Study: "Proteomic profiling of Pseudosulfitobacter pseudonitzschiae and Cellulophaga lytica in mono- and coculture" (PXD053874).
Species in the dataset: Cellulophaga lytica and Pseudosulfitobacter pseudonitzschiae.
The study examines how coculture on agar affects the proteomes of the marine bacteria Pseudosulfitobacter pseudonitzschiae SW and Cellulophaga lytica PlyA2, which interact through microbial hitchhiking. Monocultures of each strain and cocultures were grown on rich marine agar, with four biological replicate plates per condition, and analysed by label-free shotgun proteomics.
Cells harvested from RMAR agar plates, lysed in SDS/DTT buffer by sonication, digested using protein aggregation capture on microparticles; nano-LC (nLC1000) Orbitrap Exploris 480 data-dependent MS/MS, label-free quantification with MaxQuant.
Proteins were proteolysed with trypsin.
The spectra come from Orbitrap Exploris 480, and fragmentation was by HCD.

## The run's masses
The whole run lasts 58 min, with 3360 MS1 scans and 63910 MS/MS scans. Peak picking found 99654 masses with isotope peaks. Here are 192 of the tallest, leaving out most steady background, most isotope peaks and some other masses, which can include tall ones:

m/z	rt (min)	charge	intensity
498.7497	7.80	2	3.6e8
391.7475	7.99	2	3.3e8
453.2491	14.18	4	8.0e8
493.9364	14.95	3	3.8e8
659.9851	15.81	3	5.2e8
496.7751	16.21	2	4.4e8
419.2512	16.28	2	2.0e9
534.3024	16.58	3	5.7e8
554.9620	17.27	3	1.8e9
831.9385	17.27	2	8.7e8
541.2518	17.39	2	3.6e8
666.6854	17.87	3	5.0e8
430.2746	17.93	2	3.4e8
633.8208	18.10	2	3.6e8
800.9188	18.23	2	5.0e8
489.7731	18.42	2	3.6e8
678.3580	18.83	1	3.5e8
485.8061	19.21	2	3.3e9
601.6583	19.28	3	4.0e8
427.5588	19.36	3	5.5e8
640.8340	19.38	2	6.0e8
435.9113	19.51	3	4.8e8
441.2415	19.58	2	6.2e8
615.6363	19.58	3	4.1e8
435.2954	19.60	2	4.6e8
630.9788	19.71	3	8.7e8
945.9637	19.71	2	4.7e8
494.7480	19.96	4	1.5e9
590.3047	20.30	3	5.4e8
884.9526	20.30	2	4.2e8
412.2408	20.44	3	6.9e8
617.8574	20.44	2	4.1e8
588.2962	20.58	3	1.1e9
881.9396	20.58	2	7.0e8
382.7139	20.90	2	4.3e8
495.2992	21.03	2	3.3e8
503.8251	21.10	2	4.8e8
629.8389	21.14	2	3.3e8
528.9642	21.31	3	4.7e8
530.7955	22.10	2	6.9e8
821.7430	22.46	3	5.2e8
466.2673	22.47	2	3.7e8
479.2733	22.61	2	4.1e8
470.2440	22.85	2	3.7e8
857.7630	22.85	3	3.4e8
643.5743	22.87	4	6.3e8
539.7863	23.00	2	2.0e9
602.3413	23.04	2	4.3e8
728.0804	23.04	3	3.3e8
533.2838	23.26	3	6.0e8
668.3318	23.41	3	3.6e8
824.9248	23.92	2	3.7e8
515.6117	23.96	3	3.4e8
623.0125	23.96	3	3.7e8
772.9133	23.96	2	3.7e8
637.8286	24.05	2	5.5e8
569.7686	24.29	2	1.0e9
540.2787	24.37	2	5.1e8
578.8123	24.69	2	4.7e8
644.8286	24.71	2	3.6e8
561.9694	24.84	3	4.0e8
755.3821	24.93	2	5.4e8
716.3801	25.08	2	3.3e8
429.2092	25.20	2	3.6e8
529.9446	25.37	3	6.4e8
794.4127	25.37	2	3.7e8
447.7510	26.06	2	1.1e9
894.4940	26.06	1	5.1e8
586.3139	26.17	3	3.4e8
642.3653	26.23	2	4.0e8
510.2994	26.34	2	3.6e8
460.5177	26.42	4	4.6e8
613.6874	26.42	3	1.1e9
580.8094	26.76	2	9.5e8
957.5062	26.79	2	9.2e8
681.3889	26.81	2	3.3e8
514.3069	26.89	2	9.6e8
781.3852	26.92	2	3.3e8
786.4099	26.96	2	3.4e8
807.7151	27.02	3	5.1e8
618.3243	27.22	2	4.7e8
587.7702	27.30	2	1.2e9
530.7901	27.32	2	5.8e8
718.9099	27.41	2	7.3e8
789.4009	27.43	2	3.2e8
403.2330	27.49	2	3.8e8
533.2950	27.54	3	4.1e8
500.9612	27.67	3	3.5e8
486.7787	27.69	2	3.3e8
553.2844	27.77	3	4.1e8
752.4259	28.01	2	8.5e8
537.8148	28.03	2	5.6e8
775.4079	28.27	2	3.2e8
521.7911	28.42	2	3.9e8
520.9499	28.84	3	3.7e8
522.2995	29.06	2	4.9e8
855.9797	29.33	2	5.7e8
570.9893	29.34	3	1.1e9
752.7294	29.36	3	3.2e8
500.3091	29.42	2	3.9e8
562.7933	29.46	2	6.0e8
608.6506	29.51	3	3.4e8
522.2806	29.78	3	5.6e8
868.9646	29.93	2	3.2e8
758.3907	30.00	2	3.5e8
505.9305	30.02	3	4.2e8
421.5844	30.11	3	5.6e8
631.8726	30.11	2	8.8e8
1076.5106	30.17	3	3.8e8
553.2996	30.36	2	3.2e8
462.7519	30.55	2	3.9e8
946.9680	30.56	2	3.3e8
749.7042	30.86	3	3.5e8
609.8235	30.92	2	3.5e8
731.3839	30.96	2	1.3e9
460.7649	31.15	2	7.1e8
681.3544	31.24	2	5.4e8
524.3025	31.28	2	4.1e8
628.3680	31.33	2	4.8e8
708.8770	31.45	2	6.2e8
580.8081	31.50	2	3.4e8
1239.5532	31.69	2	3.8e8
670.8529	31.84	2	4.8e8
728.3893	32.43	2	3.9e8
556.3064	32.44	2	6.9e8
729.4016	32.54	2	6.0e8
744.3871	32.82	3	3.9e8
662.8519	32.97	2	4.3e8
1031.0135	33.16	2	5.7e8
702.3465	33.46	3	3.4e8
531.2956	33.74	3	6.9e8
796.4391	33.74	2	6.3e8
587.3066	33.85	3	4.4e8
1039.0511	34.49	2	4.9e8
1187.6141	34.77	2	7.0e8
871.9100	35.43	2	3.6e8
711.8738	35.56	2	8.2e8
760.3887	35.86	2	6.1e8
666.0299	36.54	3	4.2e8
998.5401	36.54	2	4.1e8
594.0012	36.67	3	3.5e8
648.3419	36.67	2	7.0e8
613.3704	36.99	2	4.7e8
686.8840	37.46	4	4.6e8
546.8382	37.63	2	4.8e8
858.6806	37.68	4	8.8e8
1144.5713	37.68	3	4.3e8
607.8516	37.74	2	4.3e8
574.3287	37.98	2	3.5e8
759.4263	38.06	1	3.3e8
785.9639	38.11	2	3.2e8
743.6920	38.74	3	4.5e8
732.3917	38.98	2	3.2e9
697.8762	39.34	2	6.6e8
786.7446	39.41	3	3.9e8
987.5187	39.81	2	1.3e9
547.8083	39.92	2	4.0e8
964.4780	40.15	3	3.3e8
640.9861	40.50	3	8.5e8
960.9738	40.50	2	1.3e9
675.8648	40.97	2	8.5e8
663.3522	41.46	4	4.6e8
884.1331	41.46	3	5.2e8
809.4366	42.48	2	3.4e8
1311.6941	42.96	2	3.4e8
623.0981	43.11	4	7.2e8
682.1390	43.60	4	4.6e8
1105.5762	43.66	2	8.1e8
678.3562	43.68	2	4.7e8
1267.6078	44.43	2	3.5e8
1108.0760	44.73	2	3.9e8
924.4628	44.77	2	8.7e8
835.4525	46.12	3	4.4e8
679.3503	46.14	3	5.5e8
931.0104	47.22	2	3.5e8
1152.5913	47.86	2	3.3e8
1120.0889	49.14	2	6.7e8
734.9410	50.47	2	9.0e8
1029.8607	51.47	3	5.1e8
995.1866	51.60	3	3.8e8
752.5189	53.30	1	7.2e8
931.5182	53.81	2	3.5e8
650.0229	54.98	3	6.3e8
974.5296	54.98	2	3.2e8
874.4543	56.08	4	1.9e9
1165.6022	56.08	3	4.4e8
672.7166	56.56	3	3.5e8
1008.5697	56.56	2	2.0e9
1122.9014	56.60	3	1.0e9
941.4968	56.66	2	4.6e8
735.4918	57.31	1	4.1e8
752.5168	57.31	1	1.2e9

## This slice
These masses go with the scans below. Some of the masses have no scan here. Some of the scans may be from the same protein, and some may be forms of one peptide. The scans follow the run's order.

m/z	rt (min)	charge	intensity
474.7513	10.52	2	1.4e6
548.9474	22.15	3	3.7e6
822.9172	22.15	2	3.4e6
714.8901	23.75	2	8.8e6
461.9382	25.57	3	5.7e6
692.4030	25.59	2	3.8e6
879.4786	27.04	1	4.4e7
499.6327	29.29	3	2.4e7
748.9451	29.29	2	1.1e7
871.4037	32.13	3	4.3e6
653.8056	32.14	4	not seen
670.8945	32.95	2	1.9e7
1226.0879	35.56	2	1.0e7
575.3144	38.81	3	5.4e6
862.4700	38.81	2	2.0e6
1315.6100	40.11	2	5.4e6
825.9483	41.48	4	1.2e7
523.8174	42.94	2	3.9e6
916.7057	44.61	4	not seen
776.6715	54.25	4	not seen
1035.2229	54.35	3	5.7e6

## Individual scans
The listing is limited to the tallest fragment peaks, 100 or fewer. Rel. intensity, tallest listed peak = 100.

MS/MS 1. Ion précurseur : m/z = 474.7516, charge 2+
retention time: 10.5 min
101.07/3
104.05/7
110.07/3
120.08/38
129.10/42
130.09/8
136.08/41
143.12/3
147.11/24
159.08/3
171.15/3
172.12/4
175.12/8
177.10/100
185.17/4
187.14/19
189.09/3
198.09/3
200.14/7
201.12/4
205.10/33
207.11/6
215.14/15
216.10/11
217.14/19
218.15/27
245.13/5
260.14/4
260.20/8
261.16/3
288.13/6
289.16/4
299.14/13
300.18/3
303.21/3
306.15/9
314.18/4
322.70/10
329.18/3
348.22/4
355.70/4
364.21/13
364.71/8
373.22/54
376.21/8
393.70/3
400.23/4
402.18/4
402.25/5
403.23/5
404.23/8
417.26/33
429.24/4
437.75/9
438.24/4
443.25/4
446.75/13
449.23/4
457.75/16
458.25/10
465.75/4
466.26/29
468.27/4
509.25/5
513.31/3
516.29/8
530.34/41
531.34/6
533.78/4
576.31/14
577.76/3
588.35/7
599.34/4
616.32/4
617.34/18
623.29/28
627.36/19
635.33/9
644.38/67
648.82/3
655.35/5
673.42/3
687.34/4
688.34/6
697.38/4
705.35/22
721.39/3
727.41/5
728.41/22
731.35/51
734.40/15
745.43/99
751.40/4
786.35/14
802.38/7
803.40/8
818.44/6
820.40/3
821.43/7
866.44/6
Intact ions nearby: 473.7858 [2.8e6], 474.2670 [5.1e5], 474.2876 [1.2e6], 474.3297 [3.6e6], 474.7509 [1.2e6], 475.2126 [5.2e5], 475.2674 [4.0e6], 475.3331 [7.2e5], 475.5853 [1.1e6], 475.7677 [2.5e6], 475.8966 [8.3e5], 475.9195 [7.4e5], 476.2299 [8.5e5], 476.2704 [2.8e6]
Assigned peaks: -
Possible identities: no peptide assigned

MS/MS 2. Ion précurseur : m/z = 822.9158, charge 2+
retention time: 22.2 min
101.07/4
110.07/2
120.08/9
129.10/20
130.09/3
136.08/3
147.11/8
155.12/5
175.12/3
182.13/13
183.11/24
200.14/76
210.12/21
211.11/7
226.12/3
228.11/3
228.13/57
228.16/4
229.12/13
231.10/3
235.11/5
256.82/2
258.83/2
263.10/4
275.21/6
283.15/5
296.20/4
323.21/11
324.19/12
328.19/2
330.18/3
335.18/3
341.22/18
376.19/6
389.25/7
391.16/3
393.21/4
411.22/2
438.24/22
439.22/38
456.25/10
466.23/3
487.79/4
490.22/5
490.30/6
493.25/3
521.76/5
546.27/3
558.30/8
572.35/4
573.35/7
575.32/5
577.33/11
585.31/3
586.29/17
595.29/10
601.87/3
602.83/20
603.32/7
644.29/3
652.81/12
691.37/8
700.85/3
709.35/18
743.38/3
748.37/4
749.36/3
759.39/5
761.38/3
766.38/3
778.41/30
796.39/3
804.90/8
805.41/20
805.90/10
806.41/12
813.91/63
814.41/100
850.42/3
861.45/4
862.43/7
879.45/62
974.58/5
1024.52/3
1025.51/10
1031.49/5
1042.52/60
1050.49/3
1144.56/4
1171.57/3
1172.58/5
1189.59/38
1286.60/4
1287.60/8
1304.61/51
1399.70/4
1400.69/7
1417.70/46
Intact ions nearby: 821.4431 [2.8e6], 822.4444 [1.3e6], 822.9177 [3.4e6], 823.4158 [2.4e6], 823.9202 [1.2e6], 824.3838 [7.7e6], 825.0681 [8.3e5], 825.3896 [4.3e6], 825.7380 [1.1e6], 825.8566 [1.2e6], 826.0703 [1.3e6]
Assigned peaks: y1 147.11, y2 275.21, y3 389.25, y4 490.30, y5 577.33, y6 691.37, y7 778.41, y8 879.45, y9 1042.52, y9(2+) 521.76, y10 1189.59, y10(2+) 595.29, y11 1304.61, y11(2+) 652.81, y12 1417.70, y12(2+) 709.35, b2 228.13, b3 341.22, b4 456.25, b6 766.38, y1-H2O 129.10, y1-NH3 130.09, y7-NH3 761.38, y8-H2O 861.45, y8-NH3 862.43, y9-H2O 1024.52, y10-H2O 1171.57, y11-H2O 1286.60, y11-NH3 1287.60, y12-H2O 1399.70, b2-H2O 210.12, b2-NH3 211.11, b3-H2O 323.21, b3-NH3 324.19, b4-H2O 438.24, b4-NH3 439.22, b5-H2O 585.31, b5-NH3 586.29, b6-H2O 748.37, b6-NH3 749.36, b9-H2O 1050.49, a1 101.07, a2 200.14, parent-H2O(2+) 813.91, parent-NH3(2+) 814.41, int. DF-CO 235.11, int. DF 263.10, int. IDF 376.19, imm(F) 120.08, imm(Y) 136.08
Possible identities:
1) QVIDFYTSNSTNKK: 99%
Protein: Alkyl hydroperoxide reductase/ Thiol specific antioxidant/ Mal allergen (Celly_1738, F0RBE0)

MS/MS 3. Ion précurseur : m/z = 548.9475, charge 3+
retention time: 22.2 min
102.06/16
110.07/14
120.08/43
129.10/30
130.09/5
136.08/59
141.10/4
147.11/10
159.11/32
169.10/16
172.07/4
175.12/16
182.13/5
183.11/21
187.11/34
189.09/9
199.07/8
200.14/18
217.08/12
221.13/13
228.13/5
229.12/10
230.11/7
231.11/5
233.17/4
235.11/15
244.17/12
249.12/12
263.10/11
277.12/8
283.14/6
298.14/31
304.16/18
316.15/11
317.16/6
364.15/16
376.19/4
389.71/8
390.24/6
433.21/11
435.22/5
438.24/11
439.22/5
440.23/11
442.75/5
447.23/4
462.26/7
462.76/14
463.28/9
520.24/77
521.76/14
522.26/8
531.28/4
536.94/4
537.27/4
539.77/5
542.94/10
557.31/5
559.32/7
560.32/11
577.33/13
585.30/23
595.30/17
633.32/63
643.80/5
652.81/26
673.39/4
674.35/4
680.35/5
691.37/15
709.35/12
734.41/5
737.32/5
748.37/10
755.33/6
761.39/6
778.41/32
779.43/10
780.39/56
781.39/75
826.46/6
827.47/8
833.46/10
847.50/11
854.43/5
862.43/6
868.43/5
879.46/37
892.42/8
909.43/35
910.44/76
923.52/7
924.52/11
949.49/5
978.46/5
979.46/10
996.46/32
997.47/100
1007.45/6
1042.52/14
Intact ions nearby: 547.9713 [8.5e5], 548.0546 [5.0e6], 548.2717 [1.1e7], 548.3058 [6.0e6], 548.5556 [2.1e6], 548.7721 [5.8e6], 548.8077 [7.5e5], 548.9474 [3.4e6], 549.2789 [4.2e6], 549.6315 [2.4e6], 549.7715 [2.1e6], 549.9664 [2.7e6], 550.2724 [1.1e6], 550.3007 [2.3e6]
The same neutral mass as scan 2, in a different charge state and at about the same time. Recurring here: scan 2's y6, y7, y8, y9, y9(2+), y10(2+), y11(2+) and y12(2+).
Assigned peaks: y1 147.11, y5 577.33, y6 691.37, y7 778.41, y7(2+) 389.71, y8 879.46, y8(2+) 440.23, y9 1042.52, y9(2+) 521.76, y10(2+) 595.30, y11(2+) 652.81, y12(2+) 709.35, b2 228.13, y1-H2O 129.10, y1-NH3 130.09, y5-H2O 559.32, y6-NH3 674.35, y7-NH3 761.39, y8-NH3 862.43, y11-H2O(2+) 643.80, b4-H2O 438.24, b4-NH3 439.22, b5-H2O 585.30, b6-H2O 748.37, a2 200.14, parent-H2O(3+) 542.94, int. IDF 376.19, imm(F) 120.08, imm(Y) 136.08
Possible identities:
1) QVIDFYTSNSTNKK: 99%
Protein: Alkyl hydroperoxide reductase/ Thiol specific antioxidant/ Mal allergen (Celly_1738, F0RBE0)
Probably mixed in: VSEFLSEER (2+), giving y1 175.12, b2 187.11, y2 304.16, b3 316.15, y3 433.21, y4 520.24, y5 633.32, y6 780.39, y7 909.43, y8 996.46

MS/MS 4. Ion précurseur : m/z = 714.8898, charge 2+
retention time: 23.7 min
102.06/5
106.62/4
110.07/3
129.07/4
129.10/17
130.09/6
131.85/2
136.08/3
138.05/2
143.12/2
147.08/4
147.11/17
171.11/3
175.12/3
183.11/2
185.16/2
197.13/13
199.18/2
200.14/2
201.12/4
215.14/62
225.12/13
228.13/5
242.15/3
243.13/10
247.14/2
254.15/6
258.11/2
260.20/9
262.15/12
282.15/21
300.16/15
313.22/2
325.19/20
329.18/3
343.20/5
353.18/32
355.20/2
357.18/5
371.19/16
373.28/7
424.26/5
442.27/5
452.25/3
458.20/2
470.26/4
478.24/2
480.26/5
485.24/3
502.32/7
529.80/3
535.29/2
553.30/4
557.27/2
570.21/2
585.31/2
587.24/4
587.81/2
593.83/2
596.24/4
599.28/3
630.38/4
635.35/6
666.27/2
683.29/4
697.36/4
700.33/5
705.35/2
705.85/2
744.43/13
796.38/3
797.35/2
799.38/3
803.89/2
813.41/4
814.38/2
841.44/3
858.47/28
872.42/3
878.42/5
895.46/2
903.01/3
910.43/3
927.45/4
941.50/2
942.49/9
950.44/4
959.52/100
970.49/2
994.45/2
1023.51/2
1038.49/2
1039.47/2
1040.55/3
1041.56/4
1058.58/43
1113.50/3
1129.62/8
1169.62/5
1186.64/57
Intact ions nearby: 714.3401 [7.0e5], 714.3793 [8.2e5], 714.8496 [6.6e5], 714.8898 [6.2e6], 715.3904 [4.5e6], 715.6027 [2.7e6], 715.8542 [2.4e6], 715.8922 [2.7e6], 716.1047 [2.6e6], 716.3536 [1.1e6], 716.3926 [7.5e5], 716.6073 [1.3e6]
Assigned peaks: y1 147.11, y2 260.20, y3 373.28, y4 502.32, y5 630.38, y6 744.43, y7 858.47, y8 959.52, y8(2+) 480.26, y9 1058.58, y9(2+) 529.80, y10 1129.62, y11 1186.64, y11(2+) 593.83, b2 243.13, b3 300.16, b4 371.19, b5 470.26, b9 927.45, y1-H2O 129.10, y1-NH3 130.09, y7-NH3 841.44, y8-H2O 941.50, y8-NH3 942.49, y9-NH3 1041.56, y11-NH3 1169.62, y11-NH3(2+) 585.31, b2-H2O 225.12, b3-H2O 282.15, b4-H2O 353.18, b5-H2O 452.25, b6-H2O 553.30, b9-NH3 910.43, b10-H2O 1038.49, b10-NH3 1039.47, a1 102.06, a2 215.14, a4 343.20, int. GA 129.07, int. IG-CO 143.12, int. IG 171.11, int. VT-H2O 183.11, int. VT 201.12, int. GAV 228.13, int. IGA 242.15, int. QE 258.11, int. GAVT 329.18, int. TNNQ 458.20, int. NQEL 485.24
Possible identities:
1) EIGAVTNNQELIK: 99%
Protein: Alkyl hydroperoxide reductase/ Thiol specific antioxidant/ Mal allergen (Celly_1738, F0RBE0)

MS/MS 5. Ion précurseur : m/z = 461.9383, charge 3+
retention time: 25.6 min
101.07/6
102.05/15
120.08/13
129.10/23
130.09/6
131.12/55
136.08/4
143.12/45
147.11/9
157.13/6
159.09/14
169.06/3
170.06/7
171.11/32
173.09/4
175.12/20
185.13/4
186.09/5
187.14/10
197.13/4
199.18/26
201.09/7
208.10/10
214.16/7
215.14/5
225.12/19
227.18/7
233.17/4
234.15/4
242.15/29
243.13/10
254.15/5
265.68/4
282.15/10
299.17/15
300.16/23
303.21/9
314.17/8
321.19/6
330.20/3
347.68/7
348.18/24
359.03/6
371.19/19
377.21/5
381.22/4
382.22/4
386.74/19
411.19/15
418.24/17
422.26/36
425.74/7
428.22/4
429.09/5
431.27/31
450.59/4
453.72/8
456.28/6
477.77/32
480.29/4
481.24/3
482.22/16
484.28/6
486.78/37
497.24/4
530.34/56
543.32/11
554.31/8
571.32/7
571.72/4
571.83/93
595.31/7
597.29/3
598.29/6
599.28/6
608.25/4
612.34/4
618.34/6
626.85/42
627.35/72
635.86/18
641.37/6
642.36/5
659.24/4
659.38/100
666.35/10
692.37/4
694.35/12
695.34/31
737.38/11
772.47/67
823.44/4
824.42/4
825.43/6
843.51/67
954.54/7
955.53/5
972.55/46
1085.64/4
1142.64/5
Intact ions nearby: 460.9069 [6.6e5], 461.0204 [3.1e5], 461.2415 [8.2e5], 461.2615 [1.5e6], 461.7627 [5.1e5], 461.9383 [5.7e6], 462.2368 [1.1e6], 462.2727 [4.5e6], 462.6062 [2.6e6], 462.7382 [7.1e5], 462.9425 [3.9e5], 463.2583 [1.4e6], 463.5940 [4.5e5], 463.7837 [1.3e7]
Assigned peaks: y1 175.12, y2 303.21, y3 431.27, y4 530.34, y4(2+) 265.68, y5 659.38, y5(2+) 330.20, y6 772.47, y6(2+) 386.74, y7 843.51, y7(2+) 422.26, y8 972.55, y8(2+) 486.78, y9 1085.64, y9(2+) 543.32, y10 1142.64, y10(2+) 571.83, y11(2+) 635.86, b2 242.15, b3 299.17, b6 612.34, y5-H2O 641.37, y5-NH3 642.36, y5-H2O(2+) 321.19, y8-H2O 954.54, y8-NH3 955.53, y8-H2O(2+) 477.77, y11-H2O(2+) 626.85, y11-NH3(2+) 627.35, b2-NH3 225.12, b3-NH3 282.15, b6-NH3 595.31, a2 214.16, int. GL-CO 143.12, int. AL-CO 157.13, int. GL 171.11, int. EA-CO 173.09, int. AL 185.13, int. QG 186.09, int. EA 201.09, int. GLE 300.16, int. LEA 314.17, int. GLEA 371.19, int. QGLE 428.22, imm(Q) 101.07, imm(E) 102.05
Possible identities:
1) LQGLEALEVQKR: 99%
Protein: UDP-N-acetylglucosamine 2-epimerase (Celly_2636, F0R9V8)

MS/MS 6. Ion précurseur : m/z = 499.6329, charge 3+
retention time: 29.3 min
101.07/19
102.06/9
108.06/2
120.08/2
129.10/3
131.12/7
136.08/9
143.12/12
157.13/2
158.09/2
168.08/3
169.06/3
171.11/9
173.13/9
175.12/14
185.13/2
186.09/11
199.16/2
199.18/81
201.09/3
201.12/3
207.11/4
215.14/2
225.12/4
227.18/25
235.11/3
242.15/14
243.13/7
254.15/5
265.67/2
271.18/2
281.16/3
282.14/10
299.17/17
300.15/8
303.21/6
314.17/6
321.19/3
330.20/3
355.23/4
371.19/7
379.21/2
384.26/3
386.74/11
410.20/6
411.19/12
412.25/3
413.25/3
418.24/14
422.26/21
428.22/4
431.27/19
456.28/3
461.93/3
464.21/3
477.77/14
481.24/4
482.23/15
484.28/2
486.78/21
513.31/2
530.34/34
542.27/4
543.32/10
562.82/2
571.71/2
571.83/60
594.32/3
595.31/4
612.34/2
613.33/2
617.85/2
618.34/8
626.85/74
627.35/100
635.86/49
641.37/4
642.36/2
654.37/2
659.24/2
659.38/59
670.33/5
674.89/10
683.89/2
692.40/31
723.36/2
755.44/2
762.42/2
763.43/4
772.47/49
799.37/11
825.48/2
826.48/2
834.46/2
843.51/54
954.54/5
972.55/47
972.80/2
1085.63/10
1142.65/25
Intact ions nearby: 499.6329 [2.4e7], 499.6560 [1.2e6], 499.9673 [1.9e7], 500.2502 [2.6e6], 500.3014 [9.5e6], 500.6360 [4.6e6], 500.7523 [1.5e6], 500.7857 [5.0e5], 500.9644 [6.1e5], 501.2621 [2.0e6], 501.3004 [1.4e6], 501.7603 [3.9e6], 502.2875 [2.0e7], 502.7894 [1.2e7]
Against scan 5, the neutral mass is about 113.08 Da heavier. Shared peaks include scan 5's y7(2+), y8, y8(2+), y9, y9(2+), y10, y10(2+) and y11(2+). Moved by the same mass: that scan's b2 to 355.23 (b3 here), b3 to 412.25 (b4 here).
Assigned peaks: y1 175.12, y2 303.21, y3 431.27, y4 530.34, y4(2+) 265.67, y5 659.38, y5(2+) 330.20, y6 772.47, y6(2+) 386.74, y7 843.51, y7(2+) 422.26, y8 972.55, y8(2+) 486.78, y9 1085.63, y9(2+) 543.32, y10 1142.65, y10(2+) 571.83, y11(2+) 635.86, y12(2+) 692.40, y12(3+) 461.93, b2 227.18, b3 355.23, b4 412.25, y1-NH3 158.09, y4-NH3 513.31, y5-NH3 642.36, y5-H2O(2+) 321.19, y6-NH3 755.44, y7-NH3 826.48, y7-H2O(2+) 413.25, y8-H2O 954.54, y8-H2O(2+) 477.77, y10-H2O(2+) 562.82, y11-H2O(2+) 626.85, y11-NH3(2+) 627.35, y12-NH3(2+) 683.89, a2 199.18, a4 384.26, int. GL-CO 143.12, int. AL-CO 157.13, int. GL 171.11, int. AL 185.13, int. QG 186.09, int. EA 201.09, int. LE-CO 215.14, int. LE-H2O 225.12, int. LQ 242.15, int. LE 243.13, int. GLE-H2O 282.14, int. LQG 299.17, int. GLE 300.15, int. LEA 314.17, int. GLEA 371.19, int. QGLE 428.22, imm(Q) 101.07, imm(E) 102.06
Possible identities:
1) ILQGLEALEVQKR: 99%
Protein: UDP-N-acetylglucosamine 2-epimerase (Celly_2636, F0R9V8)

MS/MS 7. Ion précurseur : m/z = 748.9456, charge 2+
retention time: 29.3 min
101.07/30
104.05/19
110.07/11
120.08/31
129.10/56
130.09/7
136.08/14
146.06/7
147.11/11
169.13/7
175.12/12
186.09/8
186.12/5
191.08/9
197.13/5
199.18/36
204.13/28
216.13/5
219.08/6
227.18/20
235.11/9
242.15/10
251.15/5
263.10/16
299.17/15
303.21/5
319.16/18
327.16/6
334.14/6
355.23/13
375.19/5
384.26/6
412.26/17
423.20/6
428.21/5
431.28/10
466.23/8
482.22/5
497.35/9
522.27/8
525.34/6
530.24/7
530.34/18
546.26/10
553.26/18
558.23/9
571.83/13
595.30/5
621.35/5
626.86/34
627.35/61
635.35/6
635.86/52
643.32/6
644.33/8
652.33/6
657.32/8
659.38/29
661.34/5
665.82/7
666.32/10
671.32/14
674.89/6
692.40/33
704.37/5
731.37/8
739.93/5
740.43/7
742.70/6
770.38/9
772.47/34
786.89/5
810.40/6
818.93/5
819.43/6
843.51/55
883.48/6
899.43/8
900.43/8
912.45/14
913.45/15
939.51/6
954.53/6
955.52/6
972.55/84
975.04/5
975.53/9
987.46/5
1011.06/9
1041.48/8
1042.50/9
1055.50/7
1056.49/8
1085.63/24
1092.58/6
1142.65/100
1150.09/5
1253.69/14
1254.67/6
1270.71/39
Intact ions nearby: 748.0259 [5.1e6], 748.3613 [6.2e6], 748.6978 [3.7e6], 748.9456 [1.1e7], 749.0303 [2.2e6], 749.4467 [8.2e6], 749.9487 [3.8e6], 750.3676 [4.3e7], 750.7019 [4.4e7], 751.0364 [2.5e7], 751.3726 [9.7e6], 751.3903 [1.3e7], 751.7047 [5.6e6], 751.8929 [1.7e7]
Same neutral mass as scan 6, in a different charge state and at about the same time. Shared peaks include scan 6's y6, y7, y8, y9, y10, y10(2+), y11(2+) and y12(2+).
Assigned peaks: y1 175.12, y2 303.21, y3 431.28, y4 530.34, y5 659.38, y6 772.47, y7 843.51, y8 972.55, y9 1085.63, y10 1142.65, y10(2+) 571.83, y11 1270.71, y11(2+) 635.86, y12(2+) 692.40, b2 227.18, b3 355.23, b4 412.26, b5 525.34, y8-NH3 955.52, y11-NH3 1253.69, y11-H2O(2+) 626.86, y11-NH3(2+) 627.35, a2 199.18, a4 384.26, a5 497.35, parent-NH3(2+) 740.43, int. QG 186.09, int. LQ 242.15, int. LQG 299.17, int. QGLE 428.21, imm(Q) 101.07
Possible identities:
1) ILQGLEALEVQKR: 99%
Protein: UDP-N-acetylglucosamine 2-epimerase (Celly_2636, F0R9V8)
Probably mixed in: FDASHLVESSKEYPVSFNGK (3+), giving y1 147.11, y2 204.13, b2 263.10, b3 334.14, b5 558.23, b6 671.32, b7 770.38, b8 899.43

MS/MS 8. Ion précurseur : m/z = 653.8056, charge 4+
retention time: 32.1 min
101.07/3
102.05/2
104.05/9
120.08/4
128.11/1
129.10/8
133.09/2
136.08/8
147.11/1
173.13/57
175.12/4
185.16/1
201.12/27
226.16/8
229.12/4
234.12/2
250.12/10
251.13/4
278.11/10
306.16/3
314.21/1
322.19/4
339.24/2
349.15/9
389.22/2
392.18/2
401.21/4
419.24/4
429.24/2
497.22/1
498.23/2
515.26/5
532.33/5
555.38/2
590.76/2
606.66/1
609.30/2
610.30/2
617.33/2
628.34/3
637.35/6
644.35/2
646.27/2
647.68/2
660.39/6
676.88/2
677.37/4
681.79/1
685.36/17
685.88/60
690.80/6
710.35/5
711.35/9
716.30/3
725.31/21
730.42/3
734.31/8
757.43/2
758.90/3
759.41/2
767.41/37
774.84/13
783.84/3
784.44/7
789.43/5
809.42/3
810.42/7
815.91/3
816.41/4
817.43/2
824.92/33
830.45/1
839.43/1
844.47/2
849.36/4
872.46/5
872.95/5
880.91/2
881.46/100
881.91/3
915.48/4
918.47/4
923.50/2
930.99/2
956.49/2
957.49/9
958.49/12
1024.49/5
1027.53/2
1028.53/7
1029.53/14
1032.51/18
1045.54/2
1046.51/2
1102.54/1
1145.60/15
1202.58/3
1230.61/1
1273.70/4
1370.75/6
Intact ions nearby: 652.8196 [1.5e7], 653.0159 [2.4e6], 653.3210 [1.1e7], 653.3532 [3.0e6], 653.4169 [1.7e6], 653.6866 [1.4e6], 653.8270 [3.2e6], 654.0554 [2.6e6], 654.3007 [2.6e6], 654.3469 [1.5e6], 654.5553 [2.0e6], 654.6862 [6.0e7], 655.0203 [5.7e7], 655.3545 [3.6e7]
Assigned peaks: y1 175.12, y3 401.21, y4 515.26, y5 628.34, y6 685.36, y8 915.48, y9 1046.51, b10(2+) 590.76, b12(2+) 690.80, b13(2+) 734.31, b14(2+) 783.84, b15(2+) 849.36, y4-NH3 498.23, y5-NH3(2+) 306.16, y7-NH3 767.41, b11-H2O(2+) 646.27, b12-H2O(2+) 681.79, b13-H2O(2+) 725.31, b14-H2O(2+) 774.84, a1 102.05, imm(M) 104.05
Possible identities:
1) EAHERPEAMEEASVMMVGLNPER: 99%
Protein: UDP-N-acetylglucosamine 2-epimerase (Celly_2636, F0R9V8)
Probably mixed in: TVIDYPKINEEQLIMR (3+), giving b2 201.12, b3 314.21, y3 419.24, b4 429.24, y4 532.33, y5 660.39, y6 789.43, y7 918.47, y8 1032.51, y9 1145.60, y10 1273.70, y11 1370.75

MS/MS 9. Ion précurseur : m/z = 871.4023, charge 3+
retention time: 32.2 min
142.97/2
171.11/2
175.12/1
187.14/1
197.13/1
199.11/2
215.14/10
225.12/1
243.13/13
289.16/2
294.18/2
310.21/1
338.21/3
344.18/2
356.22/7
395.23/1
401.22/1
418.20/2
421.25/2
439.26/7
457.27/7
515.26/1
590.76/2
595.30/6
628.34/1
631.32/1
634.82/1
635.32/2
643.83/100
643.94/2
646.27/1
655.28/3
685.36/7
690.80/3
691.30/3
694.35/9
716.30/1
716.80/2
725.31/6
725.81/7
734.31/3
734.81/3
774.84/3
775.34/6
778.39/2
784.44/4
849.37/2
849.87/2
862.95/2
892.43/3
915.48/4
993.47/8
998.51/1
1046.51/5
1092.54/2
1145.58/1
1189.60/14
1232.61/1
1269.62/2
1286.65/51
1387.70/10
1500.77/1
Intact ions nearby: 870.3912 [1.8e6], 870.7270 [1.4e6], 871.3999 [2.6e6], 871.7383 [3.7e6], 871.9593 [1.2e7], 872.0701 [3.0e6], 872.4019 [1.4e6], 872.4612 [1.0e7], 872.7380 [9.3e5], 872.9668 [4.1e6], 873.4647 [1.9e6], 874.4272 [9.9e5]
Same neutral mass as scan 8, at another charge and at about the same time. Recurring here: scan 8's b13(2+), y1, y3, y4, y5, y6, y8 and y9.
Assigned peaks: y1 175.12, y3 401.22, y4 515.26, y5 628.34, y6 685.36, y7 784.44, y8 915.48, y9 1046.51, y10 1145.58, y11 1232.61, b10(2+) 590.76, b11(2+) 655.28, b12(2+) 690.80, b13(2+) 734.31, b11-H2O(2+) 646.27, b13-H2O(2+) 725.31, b13-NH3(2+) 725.81, b14-H2O(2+) 774.84, b14-NH3(2+) 775.34, b12(2+) iso1 691.30, b13(2+) iso1 734.81
Possible identities:
1) EAHERPEAMEEASVMMVGLNPER: 99%
Protein: UDP-N-acetylglucosamine 2-epimerase (Celly_2636, F0R9V8)
Probably mixed in: ELITPPVTNFNVENR (2+), giving b2 243.13, y2 289.16, b3 356.22, y3 418.20, b4 457.27, y5 631.32, y6 778.39, y7 892.43, y8 993.47, y9 1092.54, y10 1189.60, y11 1286.65, y12 1387.70

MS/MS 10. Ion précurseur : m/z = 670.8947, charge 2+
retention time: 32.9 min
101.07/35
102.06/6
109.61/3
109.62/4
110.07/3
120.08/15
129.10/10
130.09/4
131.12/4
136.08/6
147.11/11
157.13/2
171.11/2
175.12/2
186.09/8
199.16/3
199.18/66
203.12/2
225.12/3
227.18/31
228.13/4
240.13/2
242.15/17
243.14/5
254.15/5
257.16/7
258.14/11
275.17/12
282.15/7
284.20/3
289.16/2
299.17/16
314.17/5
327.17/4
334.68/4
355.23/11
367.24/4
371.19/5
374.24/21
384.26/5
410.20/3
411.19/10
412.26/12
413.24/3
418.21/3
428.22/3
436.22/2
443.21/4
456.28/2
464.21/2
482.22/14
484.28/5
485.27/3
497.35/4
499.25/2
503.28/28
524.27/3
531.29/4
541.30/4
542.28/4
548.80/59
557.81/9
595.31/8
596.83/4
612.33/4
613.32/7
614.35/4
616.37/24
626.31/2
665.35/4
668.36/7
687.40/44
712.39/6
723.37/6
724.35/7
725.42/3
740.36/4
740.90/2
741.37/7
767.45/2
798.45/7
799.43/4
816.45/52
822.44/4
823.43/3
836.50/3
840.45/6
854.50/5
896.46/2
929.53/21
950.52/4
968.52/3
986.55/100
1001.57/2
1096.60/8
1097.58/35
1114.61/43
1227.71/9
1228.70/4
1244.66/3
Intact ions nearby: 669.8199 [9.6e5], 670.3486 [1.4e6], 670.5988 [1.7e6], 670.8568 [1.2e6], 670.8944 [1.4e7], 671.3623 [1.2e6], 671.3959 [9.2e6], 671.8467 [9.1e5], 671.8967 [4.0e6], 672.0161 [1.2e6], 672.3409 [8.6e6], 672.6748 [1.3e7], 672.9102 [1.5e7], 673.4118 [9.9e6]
Against scan 7, this peptide measures about 156.10 Da lighter. The peaks in common include that scan's b2, b3 and b4. Shifted by that mass: scan 7's y2 to 147.11 (y1 here), y3 to 275.17 (y2 here), y4 to 374.24 (y3 here), y5 to 503.28 (y4 here), y6 to 616.37 (y5 here).
Assigned peaks: y1 147.11, y2 275.17, y3 374.24, y4 503.28, y5 616.37, y6 687.40, y7 816.45, y8 929.53, y9 986.55, y10 1114.61, y10(2+) 557.81, y11(2+) 614.35, b2 227.18, b3 355.23, b4 412.26, b7 725.42, y1-H2O 129.10, y1-NH3 130.09, y2-H2O 257.16, y2-NH3 258.14, y4-H2O 485.27, y10-H2O 1096.60, y10-NH3 1097.58, y10-H2O(2+) 548.80, b9-NH3 950.52, a2 199.18, a4 384.26, int. GL 171.11, int. QG 186.09, int. LE-H2O 225.12, int. VQ 228.13, int. LQ 242.15, int. LE 243.14, int. LQG 299.17, int. LEA 314.17, int. GLEA 371.19, int. ALEV 413.24, int. QGLE 428.22, int. EALE 443.21, imm(Q) 101.07, imm(E) 102.06
Possible identities:
1) ILQGLEALEVQK: 99%
Protein: UDP-N-acetylglucosamine 2-epimerase (Celly_2636, F0R9V8)

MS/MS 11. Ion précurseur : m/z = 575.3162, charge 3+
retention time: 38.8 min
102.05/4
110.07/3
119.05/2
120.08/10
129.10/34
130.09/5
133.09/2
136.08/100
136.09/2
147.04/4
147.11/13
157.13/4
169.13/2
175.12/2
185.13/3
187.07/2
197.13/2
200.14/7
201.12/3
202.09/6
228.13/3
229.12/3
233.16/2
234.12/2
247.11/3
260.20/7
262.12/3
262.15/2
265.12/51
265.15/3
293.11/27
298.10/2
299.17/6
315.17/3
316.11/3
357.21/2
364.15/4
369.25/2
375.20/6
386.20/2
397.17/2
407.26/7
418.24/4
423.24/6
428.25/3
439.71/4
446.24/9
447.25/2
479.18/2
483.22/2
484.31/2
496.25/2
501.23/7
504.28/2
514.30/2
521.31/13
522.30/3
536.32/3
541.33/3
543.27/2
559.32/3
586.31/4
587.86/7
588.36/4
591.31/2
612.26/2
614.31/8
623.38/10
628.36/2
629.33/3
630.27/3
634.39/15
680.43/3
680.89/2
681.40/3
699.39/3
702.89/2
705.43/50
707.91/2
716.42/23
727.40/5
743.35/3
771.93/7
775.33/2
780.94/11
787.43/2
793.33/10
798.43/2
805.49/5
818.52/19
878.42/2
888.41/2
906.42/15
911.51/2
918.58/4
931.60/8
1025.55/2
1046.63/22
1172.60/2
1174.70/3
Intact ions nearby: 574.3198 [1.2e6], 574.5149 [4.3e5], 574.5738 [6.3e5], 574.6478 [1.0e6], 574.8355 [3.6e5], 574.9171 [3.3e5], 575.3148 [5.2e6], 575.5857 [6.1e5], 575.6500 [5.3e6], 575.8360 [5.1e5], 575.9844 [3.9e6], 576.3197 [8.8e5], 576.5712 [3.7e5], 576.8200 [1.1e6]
Assigned peaks: y1 147.11, y2 260.20, y3 407.26, y4 521.31, y5 634.39, y6 705.43, y7 818.52, y8 931.60, y9 1046.63, y10 1174.70, y10(2+) 587.86, y11(2+) 623.38, y12(2+) 680.89, y13(2+) 716.42, y14(2+) 780.94, b2 293.11, b3 364.15, b4 479.18, b7 793.33, b7(2+) 397.17, b8 906.42, y1-H2O 129.10, y1-NH3 130.09, y4-NH3 504.28, y13-NH3(2+) 707.91, y14-H2O(2+) 771.93, b7-H2O 775.33, b8-H2O 888.41, a2 265.12, a8 878.42, int. IA-CO 157.13, int. IA 185.13, int. AD 187.07, int. AK 200.14, int. DL-CO 201.12, int. LN 228.13, int. DL 229.12, int. NF-CO 234.12, int. NF 262.12, int. ALN 299.17, int. DAK 315.17, int. EAD 316.11, int. KDL 357.21, int. LNF 375.20, int. ADAK 386.20, int. ALNF 446.24, imm(E) 102.05, imm(F) 120.08, imm(Y) 136.08
Possible identities:
1) YEADAKDLIALNFIK: 99%
Protein: Alkyl hydroperoxide reductase/ Thiol specific antioxidant/ Mal allergen (Celly_1738, F0RBE0)

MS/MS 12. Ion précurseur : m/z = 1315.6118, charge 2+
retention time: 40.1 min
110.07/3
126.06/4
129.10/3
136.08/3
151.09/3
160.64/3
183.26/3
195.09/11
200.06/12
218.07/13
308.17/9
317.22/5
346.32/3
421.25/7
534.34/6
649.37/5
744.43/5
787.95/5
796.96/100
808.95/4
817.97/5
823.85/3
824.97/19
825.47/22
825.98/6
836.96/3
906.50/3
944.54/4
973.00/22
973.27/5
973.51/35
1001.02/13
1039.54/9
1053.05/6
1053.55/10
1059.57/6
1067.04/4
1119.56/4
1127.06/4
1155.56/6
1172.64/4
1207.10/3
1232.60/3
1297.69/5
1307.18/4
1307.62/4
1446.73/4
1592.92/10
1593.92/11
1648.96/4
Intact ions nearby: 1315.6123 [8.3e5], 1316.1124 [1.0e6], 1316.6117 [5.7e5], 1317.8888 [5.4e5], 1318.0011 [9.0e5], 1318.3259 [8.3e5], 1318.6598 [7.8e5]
Assigned peaks: -
Possible identities: none found

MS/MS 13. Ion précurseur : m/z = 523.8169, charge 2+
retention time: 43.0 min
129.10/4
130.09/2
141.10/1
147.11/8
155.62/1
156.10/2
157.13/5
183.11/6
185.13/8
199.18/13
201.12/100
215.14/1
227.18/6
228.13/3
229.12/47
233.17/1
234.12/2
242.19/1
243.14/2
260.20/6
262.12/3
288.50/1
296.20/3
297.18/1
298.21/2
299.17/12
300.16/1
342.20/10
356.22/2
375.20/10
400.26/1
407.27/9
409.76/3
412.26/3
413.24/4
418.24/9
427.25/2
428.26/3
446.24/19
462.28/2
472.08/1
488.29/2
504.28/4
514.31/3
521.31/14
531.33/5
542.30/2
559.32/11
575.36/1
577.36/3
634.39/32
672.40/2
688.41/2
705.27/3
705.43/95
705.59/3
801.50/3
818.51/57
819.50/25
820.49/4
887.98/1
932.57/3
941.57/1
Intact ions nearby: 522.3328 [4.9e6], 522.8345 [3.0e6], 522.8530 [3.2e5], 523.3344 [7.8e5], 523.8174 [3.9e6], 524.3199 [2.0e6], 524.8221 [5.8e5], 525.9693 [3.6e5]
Against scan 11, this peptide measures about 677.31 Da lighter. Recurring here: that scan's y1, y2, y3, y4, y5, y6 and y7. Shifted by that mass: that scan's b8 to 229.12 (b2 here).
Assigned peaks: y1 147.11, y2 260.20, y3 407.27, y4 521.31, y5 634.39, y6 705.43, y7 818.51, y7(2+) 409.76, b2 229.12, b3 342.20, b4 413.24, y1-H2O 129.10, y1-NH3 130.09, y4-NH3 504.28, y6-NH3 688.41, a2 201.12, int. IA-CO 157.13, int. IA 185.13, int. LI-CO 199.18, int. LI 227.18, int. LN 228.13, int. NF-CO 234.12, int. NF 262.12, int. LIA 298.21, int. ALN 299.17, int. LNF 375.20, int. IALN 412.26, int. ALNF 446.24, int. LNFI 488.29
Possible identities:
1) DLIALNFIK: 99%
Protein: Alkyl hydroperoxide reductase/ Thiol specific antioxidant/ Mal allergen (Celly_1738, F0RBE0)

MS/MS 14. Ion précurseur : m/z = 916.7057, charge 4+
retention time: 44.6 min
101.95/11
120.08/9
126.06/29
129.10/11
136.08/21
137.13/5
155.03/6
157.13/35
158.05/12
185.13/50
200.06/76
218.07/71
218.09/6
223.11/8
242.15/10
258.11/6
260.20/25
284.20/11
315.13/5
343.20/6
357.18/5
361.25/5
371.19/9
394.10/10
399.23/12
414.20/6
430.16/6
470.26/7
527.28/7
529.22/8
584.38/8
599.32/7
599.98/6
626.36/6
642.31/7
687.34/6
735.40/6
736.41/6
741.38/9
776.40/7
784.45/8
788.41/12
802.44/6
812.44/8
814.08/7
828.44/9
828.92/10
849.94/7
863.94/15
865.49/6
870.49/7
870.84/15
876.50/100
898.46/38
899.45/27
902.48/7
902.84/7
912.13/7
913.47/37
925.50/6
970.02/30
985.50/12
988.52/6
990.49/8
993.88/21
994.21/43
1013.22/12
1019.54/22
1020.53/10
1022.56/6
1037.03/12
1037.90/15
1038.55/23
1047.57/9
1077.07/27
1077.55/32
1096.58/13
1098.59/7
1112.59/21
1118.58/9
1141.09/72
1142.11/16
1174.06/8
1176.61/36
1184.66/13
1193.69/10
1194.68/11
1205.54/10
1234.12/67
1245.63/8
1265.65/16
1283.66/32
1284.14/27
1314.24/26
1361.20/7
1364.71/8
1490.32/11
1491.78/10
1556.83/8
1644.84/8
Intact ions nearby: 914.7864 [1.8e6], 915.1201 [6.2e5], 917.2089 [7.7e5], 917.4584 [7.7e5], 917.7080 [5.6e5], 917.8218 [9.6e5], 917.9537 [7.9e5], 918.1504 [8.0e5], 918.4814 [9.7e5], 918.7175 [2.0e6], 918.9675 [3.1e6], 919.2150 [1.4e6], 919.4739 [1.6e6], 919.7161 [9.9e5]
Assigned peaks: -
Possible identities: no reliable match
A peptide near this m/z would explain some peaks: ALVDAGADVLVAGSFVFKSDNPTDTIK (3+), giving b2 185.13, y2 260.20, b3 284.20, b4 399.23, b5 470.26, b6 527.28, b10 925.50, y12 1364.71

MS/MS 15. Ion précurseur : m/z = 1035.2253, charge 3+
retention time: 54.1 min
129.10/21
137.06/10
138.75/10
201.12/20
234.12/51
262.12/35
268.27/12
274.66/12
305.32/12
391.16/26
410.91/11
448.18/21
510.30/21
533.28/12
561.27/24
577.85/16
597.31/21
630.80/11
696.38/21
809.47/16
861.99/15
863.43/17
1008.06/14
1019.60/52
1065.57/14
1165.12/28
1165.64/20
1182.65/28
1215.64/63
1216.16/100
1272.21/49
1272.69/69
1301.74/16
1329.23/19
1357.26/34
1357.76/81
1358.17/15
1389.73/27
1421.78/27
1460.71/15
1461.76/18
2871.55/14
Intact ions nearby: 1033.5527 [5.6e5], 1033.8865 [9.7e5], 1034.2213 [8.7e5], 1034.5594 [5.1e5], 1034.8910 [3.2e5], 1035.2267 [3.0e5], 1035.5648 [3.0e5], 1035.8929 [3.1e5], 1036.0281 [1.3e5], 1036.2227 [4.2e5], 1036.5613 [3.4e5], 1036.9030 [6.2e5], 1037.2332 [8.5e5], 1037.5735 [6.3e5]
Assigned peaks: y5 597.31, y6 696.38, y7 809.47, y9 1019.60, y9(2+) 510.30, y10 1182.65, y17(2+) 1008.06, y20(2+) 1165.12, y21(2+) 1215.64, y22(2+) 1272.21, y24(2+) 1357.26, y25(2+) 1421.78, b2 262.12, b3 391.16, b4 448.18, b5 561.27, y10-NH3 1165.64, a2 234.12, int. SL 201.12, y24(2+) iso1 1357.76
Possible identities:
1) NFEGLITSLNLIAEKYDYPIIVSTHPR: 90%
Protein: UDP-N-acetylglucosamine 2-epimerase (Celly_2636, F0R9V8)

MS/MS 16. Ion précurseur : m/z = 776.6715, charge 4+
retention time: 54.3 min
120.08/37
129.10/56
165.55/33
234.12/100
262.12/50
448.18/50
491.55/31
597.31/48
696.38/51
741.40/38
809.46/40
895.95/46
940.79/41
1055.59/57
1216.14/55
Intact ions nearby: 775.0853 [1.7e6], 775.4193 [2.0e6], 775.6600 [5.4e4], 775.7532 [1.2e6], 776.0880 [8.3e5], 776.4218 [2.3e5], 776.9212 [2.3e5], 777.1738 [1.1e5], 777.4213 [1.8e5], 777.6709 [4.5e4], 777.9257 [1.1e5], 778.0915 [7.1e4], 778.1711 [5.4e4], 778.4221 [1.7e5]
The same neutral mass as scan 15, in a different charge state and at about the same time. Recurring here: that scan's b2, b4, y5, y6 and y7.
Assigned peaks: y5 597.31, y6 696.38, y7 809.46, b2 262.12, b4 448.18, a2 234.12, imm(F) 120.08
Possible identities:
1) NFEGLITSLNLIAEKYDYPIIVSTHPR: 60%
Protein: UDP-N-acetylglucosamine 2-epimerase (Celly_2636, F0R9V8), if the peptide is right

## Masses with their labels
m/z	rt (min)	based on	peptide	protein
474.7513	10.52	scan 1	unknown	-
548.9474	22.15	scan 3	QVIDFYTSNSTNKK	Alkyl hydroperoxide reductase/ Thiol specific antioxidant/ Mal allergen (F0RBE0)
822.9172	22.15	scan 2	QVIDFYTSNSTNKK	Alkyl hydroperoxide reductase/ Thiol specific antioxidant/ Mal allergen (F0RBE0)
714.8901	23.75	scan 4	EIGAVTNNQELIK	Alkyl hydroperoxide reductase/ Thiol specific antioxidant/ Mal allergen (F0RBE0)
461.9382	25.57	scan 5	LQGLEALEVQKR	UDP-N-acetylglucosamine 2-epimerase (F0R9V8)
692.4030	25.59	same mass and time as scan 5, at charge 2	LQGLEALEVQKR	UDP-N-acetylglucosamine 2-epimerase (F0R9V8)
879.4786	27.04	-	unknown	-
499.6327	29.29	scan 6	ILQGLEALEVQKR	UDP-N-acetylglucosamine 2-epimerase (F0R9V8)
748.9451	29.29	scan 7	ILQGLEALEVQKR	UDP-N-acetylglucosamine 2-epimerase (F0R9V8)
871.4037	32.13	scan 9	EAHERPEAMEEASVMMVGLNPER	UDP-N-acetylglucosamine 2-epimerase (F0R9V8)
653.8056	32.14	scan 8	EAHERPEAMEEASVMMVGLNPER	UDP-N-acetylglucosamine 2-epimerase (F0R9V8)
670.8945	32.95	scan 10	ILQGLEALEVQK	UDP-N-acetylglucosamine 2-epimerase (F0R9V8)
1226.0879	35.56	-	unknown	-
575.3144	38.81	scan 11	YEADAKDLIALNFIK	Alkyl hydroperoxide reductase/ Thiol specific antioxidant/ Mal allergen (F0RBE0)
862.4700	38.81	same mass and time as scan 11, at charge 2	YEADAKDLIALNFIK	Alkyl hydroperoxide reductase/ Thiol specific antioxidant/ Mal allergen (F0RBE0)
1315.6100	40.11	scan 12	unknown	-
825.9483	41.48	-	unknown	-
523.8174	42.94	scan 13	DLIALNFIK	Alkyl hydroperoxide reductase/ Thiol specific antioxidant/ Mal allergen (F0RBE0)
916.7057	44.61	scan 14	unknown	-
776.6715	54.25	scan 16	NFEGLITSLNLIAEKYDYPIIVSTHPR (uncertain)	UDP-N-acetylglucosamine 2-epimerase (F0R9V8), if the peptide is right
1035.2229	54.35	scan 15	NFEGLITSLNLIAEKYDYPIIVSTHPR	UDP-N-acetylglucosamine 2-epimerase (F0R9V8)

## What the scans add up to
- Scans 2, 3, 4, 11 and 13: 4 peptides of Alkyl hydroperoxide reductase/ Thiol specific antioxidant/ Mal allergen (Celly_1738, F0RBE0). These scans cover residues 128-141, 157-171 and 287-299 of its 438 residues.
- Scans 5, 6, 7, 8, 9, 10 and 15: 5 peptides of UDP-N-acetylglucosamine 2-epimerase (Celly_2636, F0R9V8). These scans cover residues 217-243 and 303-338 of its 377 residues. Scan 16 may belong here too.